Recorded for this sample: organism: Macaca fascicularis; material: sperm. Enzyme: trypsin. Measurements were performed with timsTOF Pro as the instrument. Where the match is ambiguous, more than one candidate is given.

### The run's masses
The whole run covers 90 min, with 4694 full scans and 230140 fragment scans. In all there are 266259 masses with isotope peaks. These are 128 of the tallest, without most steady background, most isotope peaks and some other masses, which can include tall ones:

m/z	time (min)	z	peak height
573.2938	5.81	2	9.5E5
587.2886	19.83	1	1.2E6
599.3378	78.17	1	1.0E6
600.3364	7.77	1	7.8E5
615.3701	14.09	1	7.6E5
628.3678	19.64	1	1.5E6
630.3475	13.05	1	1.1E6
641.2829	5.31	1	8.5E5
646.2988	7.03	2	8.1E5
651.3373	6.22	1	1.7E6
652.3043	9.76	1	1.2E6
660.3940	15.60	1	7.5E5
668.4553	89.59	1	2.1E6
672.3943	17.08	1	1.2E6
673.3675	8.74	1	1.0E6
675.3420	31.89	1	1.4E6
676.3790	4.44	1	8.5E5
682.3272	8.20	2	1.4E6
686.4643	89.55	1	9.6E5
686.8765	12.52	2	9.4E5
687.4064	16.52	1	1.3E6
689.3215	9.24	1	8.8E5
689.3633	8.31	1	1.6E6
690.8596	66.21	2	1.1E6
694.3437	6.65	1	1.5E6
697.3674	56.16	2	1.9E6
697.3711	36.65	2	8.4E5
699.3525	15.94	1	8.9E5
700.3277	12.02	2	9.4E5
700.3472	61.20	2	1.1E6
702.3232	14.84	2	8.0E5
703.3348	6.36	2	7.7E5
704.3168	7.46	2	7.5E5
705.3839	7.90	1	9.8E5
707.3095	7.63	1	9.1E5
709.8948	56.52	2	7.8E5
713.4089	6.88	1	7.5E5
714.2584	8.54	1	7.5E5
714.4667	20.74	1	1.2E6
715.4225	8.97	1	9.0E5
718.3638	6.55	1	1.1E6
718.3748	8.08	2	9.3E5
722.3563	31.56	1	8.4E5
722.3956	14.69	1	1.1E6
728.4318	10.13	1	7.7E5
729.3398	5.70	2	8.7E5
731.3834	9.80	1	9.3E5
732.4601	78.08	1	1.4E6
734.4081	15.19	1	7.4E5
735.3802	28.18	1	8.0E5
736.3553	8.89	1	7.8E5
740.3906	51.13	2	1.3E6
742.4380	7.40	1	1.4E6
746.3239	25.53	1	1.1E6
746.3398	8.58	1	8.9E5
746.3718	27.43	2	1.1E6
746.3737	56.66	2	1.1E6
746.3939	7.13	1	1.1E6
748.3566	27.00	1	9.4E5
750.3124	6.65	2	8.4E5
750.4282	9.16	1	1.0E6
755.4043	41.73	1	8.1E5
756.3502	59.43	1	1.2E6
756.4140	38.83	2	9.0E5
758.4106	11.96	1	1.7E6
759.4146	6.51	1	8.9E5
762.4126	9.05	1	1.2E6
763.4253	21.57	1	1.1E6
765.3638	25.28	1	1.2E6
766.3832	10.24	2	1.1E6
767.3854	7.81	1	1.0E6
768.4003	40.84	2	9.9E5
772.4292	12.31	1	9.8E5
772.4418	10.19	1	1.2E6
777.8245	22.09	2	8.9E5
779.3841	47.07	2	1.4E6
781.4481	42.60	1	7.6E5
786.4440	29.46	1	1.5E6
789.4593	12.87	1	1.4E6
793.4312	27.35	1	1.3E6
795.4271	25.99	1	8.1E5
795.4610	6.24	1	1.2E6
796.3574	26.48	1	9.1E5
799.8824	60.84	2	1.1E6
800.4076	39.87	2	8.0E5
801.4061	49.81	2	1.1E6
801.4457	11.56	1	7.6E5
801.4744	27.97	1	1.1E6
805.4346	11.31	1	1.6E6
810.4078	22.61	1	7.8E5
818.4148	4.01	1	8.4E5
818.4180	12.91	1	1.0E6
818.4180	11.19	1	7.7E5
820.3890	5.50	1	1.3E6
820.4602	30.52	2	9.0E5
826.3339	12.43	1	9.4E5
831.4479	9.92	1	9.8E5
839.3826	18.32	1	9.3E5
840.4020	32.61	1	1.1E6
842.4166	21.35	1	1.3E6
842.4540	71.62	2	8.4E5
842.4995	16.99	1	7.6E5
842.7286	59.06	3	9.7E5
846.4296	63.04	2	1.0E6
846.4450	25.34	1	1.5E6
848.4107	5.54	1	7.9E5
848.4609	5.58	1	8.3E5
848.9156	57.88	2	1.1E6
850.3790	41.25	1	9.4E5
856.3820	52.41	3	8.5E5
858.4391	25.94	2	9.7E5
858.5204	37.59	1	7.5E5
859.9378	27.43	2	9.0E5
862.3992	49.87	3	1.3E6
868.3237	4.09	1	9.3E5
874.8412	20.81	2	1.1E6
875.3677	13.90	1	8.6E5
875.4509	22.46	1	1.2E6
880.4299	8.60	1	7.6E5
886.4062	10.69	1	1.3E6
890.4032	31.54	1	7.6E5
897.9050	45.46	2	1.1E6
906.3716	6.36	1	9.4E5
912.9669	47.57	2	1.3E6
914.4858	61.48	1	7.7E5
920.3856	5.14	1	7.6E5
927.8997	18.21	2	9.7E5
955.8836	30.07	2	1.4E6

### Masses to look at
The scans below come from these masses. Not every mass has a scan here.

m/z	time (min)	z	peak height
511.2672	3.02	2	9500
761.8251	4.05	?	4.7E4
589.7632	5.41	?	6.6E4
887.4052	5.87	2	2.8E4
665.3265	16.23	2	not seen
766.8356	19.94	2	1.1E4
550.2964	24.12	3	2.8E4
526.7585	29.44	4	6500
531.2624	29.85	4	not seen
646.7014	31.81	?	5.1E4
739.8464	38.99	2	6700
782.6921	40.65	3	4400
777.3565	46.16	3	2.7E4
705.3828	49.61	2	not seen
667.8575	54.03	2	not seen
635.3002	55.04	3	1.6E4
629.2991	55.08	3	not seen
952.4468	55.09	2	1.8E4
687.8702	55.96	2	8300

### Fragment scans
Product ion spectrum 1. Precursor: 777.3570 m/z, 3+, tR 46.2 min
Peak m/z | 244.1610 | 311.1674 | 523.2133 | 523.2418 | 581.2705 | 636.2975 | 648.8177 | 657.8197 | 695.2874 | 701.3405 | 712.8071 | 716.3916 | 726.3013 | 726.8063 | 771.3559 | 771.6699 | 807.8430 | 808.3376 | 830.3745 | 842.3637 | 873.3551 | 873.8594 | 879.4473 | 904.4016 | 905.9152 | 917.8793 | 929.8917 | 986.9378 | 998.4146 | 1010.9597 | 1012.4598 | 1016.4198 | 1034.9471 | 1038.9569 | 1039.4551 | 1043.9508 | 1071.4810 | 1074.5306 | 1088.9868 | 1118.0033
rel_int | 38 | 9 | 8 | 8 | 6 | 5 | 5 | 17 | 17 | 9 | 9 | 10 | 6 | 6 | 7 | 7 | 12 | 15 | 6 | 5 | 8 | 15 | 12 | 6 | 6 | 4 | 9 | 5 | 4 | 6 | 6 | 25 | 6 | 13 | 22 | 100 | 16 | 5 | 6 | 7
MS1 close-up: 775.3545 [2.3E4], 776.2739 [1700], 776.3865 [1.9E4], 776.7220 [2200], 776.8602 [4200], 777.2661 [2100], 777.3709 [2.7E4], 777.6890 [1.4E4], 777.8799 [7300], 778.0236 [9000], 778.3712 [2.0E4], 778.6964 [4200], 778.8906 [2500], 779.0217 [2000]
Ranked matches:
#1 PGVGPDGDFSSPGSGHYMLLDPK: 99%
Peak labels:
mz,ion
244.1610,y2
311.1674,b4
523.2418,b6
648.8177,y12-H2O++
657.8197,y12++
695.2874,b8
701.3405,y13++
716.3916,y6
726.3013,b16++
726.8063,b16++ isotope
771.3559,p-H2O+++
771.6699,p-NH3+++
807.8430,b17++
808.3376,b17++ isotope
842.3637,b9
873.3551,b18++
873.8594,b18++ isotope
879.4473,y7
904.4016,y17++
929.8917,b19++
998.4146,b11-H2O
1016.4198,b11
1034.9471,b21-H2O++
1038.9569,y20++
1039.4551,y20++ isotope
1043.9508,b21++

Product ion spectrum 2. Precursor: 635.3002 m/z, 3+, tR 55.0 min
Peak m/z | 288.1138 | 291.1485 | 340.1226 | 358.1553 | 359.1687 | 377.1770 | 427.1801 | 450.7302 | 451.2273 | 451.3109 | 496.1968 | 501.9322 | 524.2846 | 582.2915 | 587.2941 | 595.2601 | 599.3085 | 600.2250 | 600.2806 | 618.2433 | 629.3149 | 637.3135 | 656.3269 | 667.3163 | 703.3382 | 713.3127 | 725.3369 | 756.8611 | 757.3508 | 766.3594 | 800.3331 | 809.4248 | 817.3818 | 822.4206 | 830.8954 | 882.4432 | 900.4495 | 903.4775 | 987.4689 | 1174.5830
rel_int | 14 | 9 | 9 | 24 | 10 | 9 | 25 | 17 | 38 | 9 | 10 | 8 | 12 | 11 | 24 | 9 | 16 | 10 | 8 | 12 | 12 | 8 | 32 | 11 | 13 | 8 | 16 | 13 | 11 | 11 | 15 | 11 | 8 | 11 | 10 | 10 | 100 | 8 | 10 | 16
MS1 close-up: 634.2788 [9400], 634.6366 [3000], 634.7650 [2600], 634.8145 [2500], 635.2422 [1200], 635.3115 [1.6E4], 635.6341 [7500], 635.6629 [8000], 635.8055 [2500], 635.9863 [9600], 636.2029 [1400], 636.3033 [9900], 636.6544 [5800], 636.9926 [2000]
Ranked matches:
#1 EMLEDISSVPFGHLDSK: 90%
Peak labels:
mz,ion
291.1485,y5-H2O++
358.1553,internal LED
450.7302,y8++
582.2915,y5-NH3
587.2941,y11++
599.3085,y5
600.2250,b5-H2O
618.2433,b5
656.3269,y6
667.3163,internal PFGHLD
713.3127,b6-H2O
756.8611,y14-H2O++
757.3508,y14-NH3++
800.3331,b7-H2O
822.4206,y15++
882.4432,y8-H2O
900.4495,y8

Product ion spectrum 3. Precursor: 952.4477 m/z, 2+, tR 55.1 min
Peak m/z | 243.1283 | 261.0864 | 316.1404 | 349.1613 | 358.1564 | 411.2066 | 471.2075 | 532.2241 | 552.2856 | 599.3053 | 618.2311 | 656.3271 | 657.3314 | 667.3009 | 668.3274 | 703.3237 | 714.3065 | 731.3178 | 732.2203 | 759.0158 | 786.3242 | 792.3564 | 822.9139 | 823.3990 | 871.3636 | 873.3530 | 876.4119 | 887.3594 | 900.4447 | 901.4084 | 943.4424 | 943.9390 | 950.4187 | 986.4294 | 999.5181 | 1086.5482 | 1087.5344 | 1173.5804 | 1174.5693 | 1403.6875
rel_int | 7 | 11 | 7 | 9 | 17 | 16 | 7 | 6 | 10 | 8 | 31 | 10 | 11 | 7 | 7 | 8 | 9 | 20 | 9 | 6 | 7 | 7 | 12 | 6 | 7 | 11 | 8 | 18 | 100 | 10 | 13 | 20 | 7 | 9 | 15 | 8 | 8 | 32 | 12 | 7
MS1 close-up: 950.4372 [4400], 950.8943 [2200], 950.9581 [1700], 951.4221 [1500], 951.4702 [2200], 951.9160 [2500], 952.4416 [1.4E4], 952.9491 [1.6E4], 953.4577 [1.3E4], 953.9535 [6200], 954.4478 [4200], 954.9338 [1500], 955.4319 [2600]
Same neutral mass as scan 2, at another charge and at about the same time. Recurring here: that scan's b5, y5, y6 and y8.
Ranked matches:
#1 EMLEDISSVPFGHLDSK: 90%
Peak labels:
mz,ion
243.1283,internal LE
261.0864,b2
358.1564,internal LED
552.2856,internal PFGHL
599.3053,y5
618.2311,b5
656.3271,y6
703.3237,a6
731.3178,b6
900.4447,y8
943.4424,p-H2O++
943.9390,p-NH3++
986.4294,b9-H2O
999.5181,y9
1086.5482,y10
1173.5804,y11

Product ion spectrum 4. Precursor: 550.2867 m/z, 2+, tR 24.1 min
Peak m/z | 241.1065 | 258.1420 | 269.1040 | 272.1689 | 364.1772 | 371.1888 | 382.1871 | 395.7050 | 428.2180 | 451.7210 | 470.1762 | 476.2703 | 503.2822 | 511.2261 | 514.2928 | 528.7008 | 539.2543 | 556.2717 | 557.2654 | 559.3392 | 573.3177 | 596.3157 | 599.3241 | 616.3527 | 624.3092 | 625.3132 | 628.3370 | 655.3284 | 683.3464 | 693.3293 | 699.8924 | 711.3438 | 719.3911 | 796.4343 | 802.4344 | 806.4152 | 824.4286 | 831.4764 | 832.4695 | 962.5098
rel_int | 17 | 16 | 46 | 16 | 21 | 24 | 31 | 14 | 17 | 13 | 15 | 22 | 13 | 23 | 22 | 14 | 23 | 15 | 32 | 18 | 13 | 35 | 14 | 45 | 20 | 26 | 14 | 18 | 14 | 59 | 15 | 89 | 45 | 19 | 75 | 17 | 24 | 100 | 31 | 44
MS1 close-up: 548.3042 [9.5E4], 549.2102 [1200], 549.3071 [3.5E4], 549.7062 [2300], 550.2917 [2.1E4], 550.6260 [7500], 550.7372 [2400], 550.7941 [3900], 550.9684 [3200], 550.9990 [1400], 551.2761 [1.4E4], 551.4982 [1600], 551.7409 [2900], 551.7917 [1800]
Ranked matches:
#1 HMLELSIEK: 99%
Peak labels:
mz,ion
241.1065,a2
258.1420,y2-H2O
269.1040,b2
364.1772,b3-H2O
382.1871,b3
476.2703,y4
511.2261,b4
596.3157,a5
624.3092,b5
683.3464,a6
693.3293,b6-H2O
711.3438,b6
796.4343,a7
806.4152,b7-H2O
824.4286,b7
831.4764,y7
962.5098,y8

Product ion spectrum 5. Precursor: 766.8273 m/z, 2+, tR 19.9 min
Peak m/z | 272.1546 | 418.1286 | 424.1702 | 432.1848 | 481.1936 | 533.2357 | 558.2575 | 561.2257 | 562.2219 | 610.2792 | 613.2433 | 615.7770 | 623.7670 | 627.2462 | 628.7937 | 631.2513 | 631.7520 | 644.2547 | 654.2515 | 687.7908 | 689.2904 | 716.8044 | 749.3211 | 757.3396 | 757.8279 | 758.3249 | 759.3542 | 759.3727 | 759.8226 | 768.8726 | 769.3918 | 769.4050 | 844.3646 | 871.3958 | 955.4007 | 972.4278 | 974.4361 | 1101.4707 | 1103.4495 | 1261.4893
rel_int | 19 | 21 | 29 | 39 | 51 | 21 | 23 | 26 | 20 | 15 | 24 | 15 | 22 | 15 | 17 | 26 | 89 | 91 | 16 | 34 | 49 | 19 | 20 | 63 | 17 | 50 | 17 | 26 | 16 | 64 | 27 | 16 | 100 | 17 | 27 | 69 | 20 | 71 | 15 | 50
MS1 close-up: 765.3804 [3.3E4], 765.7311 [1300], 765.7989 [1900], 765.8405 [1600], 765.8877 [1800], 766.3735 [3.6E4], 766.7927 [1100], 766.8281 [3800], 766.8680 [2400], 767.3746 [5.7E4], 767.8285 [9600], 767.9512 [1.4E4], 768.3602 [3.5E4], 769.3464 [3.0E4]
Ranked matches:
#1 TGIC[Carbamidomethyl]EQSLYGHMH: 99%
Peak labels:
mz,ion
272.1546,b3
424.1702,y3
432.1848,b4
481.1936,y4
533.2357,a5
561.2257,b5
623.7670,b11++
631.2513,y10++
644.2547,y5
687.7908,y11++
689.2904,b6
757.3396,y6
757.8279,p-H2O++
758.3249,p-NH3++
844.3646,y7
871.3958,b8-H2O
955.4007,y8-NH3
972.4278,y8
1101.4707,y9
1261.4893,y10

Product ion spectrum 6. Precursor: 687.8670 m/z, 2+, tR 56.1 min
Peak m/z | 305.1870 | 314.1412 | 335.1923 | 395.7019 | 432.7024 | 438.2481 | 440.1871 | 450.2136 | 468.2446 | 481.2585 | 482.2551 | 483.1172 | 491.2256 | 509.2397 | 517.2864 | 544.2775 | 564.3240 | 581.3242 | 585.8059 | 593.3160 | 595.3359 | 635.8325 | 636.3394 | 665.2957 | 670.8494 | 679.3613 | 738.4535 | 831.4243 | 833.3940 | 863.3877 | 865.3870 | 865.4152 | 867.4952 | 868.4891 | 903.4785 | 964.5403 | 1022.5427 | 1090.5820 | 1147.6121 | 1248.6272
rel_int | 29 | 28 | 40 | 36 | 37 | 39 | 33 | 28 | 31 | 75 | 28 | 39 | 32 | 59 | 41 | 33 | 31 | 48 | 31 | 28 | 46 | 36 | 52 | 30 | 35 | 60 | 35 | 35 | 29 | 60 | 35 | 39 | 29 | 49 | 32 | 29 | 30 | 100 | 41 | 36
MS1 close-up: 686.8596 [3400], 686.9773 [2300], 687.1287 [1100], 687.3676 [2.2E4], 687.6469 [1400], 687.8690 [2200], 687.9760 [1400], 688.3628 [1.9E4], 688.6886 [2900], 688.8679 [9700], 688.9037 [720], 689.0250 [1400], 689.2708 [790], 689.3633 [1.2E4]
Ranked matches:
#1 NAVGASHDIHLLK: 55%
#2 something else: 45%
Peak labels:
mz,ion
517.2864,y9++
595.3359,y11++
679.3613,p-NH3++
738.4535,y6
865.4152,b9
1090.5820,y10

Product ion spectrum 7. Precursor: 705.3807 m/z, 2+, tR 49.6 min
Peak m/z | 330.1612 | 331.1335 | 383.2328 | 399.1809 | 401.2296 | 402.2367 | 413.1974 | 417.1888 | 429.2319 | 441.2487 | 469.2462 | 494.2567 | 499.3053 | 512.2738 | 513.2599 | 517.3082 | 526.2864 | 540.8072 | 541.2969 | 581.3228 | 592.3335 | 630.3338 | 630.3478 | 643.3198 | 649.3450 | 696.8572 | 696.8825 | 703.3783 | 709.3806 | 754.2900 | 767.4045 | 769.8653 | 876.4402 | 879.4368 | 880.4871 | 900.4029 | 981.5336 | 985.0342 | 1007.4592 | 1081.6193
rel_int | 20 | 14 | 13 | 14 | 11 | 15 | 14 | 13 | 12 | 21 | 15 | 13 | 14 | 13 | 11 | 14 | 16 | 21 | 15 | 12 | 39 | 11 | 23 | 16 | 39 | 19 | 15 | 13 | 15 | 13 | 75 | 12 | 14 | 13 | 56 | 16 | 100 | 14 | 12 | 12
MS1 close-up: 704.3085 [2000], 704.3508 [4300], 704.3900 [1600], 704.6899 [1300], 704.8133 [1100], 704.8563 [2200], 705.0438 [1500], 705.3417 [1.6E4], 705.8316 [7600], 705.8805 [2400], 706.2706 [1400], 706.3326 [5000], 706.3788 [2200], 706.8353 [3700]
Ranked matches:
#1 LDTVTIHNEVLR: 80%
#2 something else: 20%
Peak labels:
mz,ion
330.1612,b3
417.1888,internal DTVT
429.2319,b4
540.8072,y9++
630.3478,y5
767.4045,y6
876.4402,b8-H2O
880.4871,y7
981.5336,y8

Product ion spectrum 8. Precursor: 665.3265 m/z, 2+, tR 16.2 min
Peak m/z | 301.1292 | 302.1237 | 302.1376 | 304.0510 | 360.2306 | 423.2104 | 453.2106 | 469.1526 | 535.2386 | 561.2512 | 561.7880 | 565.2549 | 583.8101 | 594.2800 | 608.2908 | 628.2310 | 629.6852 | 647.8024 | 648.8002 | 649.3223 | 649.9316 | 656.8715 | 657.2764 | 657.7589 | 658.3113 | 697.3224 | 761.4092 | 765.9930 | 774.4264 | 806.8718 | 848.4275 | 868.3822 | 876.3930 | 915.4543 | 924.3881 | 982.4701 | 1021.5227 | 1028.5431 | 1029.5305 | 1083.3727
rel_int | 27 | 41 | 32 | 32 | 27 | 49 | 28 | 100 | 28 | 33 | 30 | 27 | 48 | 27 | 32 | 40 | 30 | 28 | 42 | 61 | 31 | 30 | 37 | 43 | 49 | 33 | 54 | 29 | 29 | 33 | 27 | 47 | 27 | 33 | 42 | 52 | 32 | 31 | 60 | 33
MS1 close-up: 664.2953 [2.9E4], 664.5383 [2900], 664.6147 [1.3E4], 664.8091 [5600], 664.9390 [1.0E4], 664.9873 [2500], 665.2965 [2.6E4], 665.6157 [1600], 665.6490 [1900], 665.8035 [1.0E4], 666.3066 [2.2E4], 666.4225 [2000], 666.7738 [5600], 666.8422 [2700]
Ranked matches:
#1 NHGIM[Oxidation]LLSASDR: 90%
Peak labels:
mz,ion
535.2386,y5
761.4092,y7
1021.5227,y9

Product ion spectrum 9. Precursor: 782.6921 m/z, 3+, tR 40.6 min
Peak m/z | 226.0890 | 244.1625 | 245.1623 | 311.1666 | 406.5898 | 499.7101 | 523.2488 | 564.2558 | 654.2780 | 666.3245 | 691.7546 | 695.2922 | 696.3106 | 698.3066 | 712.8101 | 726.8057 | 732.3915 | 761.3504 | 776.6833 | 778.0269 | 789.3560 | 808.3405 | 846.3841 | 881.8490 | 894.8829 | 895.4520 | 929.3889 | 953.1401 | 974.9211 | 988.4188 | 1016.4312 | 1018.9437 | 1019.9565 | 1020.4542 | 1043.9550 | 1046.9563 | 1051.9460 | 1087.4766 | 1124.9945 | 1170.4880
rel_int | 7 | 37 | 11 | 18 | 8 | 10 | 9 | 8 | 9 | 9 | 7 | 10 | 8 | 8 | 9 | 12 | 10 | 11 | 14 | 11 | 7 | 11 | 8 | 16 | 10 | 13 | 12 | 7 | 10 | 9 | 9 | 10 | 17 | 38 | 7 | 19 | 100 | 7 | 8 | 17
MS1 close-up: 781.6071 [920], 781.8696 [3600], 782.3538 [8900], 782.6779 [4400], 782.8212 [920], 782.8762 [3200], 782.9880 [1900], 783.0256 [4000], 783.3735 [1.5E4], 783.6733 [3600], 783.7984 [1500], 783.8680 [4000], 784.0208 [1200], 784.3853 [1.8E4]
Against scan 1, the neutral mass is about 16.01 Da heavier. The peaks in common include that scan's b4, b6, b8, b11 and y2. Moved by the same mass, divided by the ion's charge: scan 1's b21++ to 1051.9460, y6 to 732.3915, y7 to 895.4520, y20++ to 1046.9563.
Ranked matches:
#1 PGVGPDGDFSSPGSGHYM[Oxidation]LLDPK: 99%
Peak labels:
mz,ion
244.1625,y2
311.1666,b4
523.2488,b6
695.2922,b8
698.3066,y20+++
732.3915,y6
761.3504,p-CH4SO+++
776.6833,p-H2O+++
895.4520,y7
929.3889,b10
1016.4312,b11
1046.9563,y20++
1051.9460,b21++
1087.4766,y21-H2O++
1124.9945,y22++
1170.4880,b13

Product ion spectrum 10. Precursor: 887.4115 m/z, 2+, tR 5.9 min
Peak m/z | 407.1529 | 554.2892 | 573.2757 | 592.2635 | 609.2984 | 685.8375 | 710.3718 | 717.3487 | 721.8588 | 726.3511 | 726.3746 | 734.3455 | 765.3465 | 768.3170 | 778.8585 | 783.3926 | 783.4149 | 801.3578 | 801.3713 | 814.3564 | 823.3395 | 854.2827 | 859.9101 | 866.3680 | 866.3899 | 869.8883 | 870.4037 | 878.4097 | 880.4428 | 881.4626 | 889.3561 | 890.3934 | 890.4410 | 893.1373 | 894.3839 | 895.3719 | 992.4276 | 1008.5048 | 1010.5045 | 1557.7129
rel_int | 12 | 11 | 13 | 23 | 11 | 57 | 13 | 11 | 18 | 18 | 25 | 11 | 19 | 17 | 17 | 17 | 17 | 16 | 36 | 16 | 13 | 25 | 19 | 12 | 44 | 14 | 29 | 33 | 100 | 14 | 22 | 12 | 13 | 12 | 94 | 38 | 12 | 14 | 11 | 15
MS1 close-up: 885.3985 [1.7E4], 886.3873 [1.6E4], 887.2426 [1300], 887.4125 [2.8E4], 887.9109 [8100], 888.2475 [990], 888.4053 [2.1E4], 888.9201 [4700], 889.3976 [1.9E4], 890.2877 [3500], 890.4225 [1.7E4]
Ranked matches:
#1 ATC[Carbamidomethyl]APQHGAPGPGPADAAK: 99%
Peak labels:
mz,ion
554.2892,y6-H2O
573.2757,y13++
685.8375,y15++
726.3746,y8
783.3926,y9
801.3713,y17++
814.3564,b18++
823.3395,b8
866.3899,a9
878.4097,p-H2O++
880.4428,y10
894.3839,b9
1008.5048,y12

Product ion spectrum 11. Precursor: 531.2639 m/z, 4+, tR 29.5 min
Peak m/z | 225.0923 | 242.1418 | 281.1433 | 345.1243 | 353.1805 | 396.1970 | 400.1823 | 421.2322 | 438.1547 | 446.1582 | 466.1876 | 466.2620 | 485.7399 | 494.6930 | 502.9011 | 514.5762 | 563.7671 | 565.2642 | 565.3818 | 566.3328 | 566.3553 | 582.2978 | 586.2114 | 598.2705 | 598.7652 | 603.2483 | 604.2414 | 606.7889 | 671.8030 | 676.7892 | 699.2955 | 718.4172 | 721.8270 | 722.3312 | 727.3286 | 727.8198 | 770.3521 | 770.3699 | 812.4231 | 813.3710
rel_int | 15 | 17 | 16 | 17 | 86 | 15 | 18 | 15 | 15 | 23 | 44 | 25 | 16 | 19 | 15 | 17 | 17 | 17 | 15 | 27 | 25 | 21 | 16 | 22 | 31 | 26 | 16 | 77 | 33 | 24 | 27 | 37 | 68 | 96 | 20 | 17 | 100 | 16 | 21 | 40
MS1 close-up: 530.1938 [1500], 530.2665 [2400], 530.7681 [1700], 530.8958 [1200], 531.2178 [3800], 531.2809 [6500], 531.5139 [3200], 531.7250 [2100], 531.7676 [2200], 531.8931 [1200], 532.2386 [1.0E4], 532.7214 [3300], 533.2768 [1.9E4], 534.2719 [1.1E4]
Ranked matches:
#1 QLELVPTENERPIHMC[Carbamidomethyl]R: 90%
Peak labels:
mz,ion
353.1805,b3-H2O
466.1876,y3
466.2620,b4-H2O
586.2114,y4-NH3
598.2705,y9-NH3++
603.2483,y4
606.7889,y9++
699.2955,y5-NH3
721.8270,y11++
722.3312,y11++ isotope
770.3699,y12++
813.3710,y6

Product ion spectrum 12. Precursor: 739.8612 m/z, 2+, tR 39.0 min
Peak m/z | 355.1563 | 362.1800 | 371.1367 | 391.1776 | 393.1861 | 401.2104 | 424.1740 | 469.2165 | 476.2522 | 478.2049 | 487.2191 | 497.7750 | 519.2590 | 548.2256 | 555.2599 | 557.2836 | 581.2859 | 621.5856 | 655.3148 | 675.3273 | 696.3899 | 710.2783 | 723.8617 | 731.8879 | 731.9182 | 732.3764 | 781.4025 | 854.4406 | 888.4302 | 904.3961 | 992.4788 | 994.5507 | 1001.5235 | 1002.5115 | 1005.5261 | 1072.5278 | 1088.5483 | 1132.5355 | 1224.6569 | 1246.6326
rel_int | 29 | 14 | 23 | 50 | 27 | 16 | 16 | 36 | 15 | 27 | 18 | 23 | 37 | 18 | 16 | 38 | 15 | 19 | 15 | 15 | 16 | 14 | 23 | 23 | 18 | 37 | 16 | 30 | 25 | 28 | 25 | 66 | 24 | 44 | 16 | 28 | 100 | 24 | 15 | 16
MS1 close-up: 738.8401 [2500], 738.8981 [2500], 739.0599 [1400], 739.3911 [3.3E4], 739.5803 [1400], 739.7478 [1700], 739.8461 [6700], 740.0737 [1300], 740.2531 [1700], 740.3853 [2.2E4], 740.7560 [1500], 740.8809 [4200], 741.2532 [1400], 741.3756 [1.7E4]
Ranked matches:
#1 YALGFQHALSPSTS: 50%
#2 something else: 50%
Peak labels:
mz,ion
391.1776,y4
478.2049,y5
888.4302,b8
1001.5235,b9
1088.5483,b10

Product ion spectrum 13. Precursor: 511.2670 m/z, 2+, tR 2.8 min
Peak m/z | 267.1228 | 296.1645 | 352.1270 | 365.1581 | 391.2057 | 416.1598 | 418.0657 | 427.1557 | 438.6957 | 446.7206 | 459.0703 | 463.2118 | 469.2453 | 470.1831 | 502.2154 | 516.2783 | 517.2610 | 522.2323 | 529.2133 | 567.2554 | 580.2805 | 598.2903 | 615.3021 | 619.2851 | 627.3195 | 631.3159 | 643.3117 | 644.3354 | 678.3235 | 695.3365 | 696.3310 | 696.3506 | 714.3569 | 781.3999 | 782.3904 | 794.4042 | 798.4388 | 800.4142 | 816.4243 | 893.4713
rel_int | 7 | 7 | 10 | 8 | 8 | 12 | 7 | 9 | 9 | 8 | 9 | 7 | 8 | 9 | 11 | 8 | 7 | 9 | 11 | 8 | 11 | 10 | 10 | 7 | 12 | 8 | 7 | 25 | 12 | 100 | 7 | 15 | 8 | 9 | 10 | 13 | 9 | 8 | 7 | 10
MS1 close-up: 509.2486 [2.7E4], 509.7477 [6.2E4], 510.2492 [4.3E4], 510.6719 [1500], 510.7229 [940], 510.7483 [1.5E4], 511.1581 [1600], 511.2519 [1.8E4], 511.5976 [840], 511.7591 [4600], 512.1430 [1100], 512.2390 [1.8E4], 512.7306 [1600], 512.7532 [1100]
Ranked matches:
#1 GAVVPEHGQK: 99%
Peak labels:
mz,ion
469.2453,y4
580.2805,y5-H2O
598.2903,y5
695.3365,y6
794.4042,y7
893.4713,y8

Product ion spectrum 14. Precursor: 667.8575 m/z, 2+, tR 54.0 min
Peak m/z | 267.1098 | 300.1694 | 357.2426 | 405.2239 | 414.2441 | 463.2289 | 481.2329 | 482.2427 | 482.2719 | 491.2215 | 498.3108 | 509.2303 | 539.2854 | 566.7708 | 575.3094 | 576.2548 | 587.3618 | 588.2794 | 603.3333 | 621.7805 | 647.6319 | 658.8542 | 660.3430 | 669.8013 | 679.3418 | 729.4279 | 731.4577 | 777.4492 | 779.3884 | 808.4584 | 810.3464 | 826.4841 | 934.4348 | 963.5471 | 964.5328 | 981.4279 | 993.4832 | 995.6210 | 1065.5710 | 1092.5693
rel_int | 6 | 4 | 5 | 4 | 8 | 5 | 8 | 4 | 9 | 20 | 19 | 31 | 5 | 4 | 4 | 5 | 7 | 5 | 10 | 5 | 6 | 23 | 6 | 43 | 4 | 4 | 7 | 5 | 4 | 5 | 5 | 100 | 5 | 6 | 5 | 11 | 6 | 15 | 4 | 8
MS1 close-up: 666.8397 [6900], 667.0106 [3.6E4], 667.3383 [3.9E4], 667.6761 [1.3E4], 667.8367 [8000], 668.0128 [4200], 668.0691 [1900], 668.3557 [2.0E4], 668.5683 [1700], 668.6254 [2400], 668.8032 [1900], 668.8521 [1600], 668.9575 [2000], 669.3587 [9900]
Ranked matches:
#1 ELEHPAAWLLR: 99%
Peak labels:
mz,ion
300.1694,internal WL
481.2329,a4
482.2719,y8++
491.2215,b4-H2O
509.2303,b4
587.3618,y4
588.2794,b5-H2O
603.3333,y10++
658.8542,p-H2O++
729.4279,y6
826.4841,y7
934.4348,b8
963.5471,y8
1092.5693,y9

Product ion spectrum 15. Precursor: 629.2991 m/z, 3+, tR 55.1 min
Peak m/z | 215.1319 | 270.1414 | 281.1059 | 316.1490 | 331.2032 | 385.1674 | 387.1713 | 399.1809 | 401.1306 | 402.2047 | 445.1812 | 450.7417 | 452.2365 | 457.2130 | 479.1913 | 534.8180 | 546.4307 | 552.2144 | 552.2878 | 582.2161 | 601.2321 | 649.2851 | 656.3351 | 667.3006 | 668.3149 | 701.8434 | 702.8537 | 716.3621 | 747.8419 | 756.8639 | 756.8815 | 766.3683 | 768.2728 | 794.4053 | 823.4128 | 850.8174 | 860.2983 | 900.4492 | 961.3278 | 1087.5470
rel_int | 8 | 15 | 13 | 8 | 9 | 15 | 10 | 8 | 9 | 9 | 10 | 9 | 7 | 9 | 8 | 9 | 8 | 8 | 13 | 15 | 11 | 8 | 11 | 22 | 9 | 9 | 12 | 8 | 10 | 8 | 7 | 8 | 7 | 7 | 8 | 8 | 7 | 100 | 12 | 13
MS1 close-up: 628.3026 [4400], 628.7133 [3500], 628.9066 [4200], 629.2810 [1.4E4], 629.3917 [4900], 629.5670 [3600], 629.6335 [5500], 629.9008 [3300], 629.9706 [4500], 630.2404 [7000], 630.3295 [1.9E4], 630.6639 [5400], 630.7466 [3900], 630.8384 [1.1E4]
Ranked matches:
#1 EMLED[Dehydrated]ISSVPFGHLDSK: 15%
#2 EMLE[Dehydrated]DISSVPFGHLDSK: 15%
#3 something else: 70%
The doubt is over which residue is modified.
Peak labels (first sequence):
mz,ion
316.1490,internal LDS
402.2047,y7++
582.2161,b5-H2O
656.3351,y6
756.8639,y14++
900.4492,y8

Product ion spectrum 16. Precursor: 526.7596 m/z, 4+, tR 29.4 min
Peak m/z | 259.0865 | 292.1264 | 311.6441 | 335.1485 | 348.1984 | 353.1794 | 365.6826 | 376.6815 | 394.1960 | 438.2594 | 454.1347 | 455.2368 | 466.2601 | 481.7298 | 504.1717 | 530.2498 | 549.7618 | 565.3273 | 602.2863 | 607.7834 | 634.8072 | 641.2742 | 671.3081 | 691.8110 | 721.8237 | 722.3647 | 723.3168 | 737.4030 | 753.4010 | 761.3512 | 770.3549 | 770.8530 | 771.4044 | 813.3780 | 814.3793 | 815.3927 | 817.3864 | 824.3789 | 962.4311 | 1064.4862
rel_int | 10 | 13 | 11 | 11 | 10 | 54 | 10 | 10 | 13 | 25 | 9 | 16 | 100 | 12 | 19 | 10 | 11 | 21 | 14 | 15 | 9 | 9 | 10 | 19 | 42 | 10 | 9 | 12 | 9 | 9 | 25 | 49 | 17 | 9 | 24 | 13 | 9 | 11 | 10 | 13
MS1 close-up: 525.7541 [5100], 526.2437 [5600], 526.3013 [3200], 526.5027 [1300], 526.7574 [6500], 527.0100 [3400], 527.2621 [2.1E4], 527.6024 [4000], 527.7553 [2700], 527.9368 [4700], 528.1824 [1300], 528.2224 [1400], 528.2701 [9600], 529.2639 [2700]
Against scan 11, the neutral mass is about 18.02 Da lighter. Recurring here: that scan's y6, y11++ and y12++.
Ranked matches:
#1 QLE[Dehydrated]LVPTENERPIHMC[Carbamidomethyl]R: 80%
#2 something else: 20%
Peak labels:
mz,ion
335.1485,y2
348.1984,internal PIH
353.1794,b3
466.2601,b4
549.7618,y8++
565.3273,b5
671.3081,y10++
721.8237,y11++
761.3512,y12-H2O++
770.3549,y12++
813.3780,y6

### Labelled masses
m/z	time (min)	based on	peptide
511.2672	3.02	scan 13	GAVVPEHGQK
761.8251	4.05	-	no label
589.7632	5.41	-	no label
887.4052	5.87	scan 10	ATC[Carbamidomethyl]APQHGAPGPGPADAAK
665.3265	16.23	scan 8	NHGIM[Oxidation]LLSASDR
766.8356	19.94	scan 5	TGIC[Carbamidomethyl]EQSLYGHMH
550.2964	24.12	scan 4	HMLELSIEK
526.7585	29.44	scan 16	QLE[Dehydrated]LVPTENERPIHMC[Carbamidomethyl]R (uncertain)
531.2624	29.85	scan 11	QLELVPTENERPIHMC[Carbamidomethyl]R
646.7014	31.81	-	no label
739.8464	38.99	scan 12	YALGFQHALSPSTS (uncertain)
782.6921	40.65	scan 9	PGVGPDGDFSSPGSGHYM[Oxidation]LLDPK
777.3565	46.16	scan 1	PGVGPDGDFSSPGSGHYMLLDPK
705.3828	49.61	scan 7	LDTVTIHNEVLR (uncertain)
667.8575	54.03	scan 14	ELEHPAAWLLR
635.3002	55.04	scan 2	EMLEDISSVPFGHLDSK
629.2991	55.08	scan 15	EMLED[Dehydrated]ISSVPFGHLDSK (only a guess)
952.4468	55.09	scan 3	EMLEDISSVPFGHLDSK
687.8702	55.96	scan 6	NAVGASHDIHLLK (uncertain)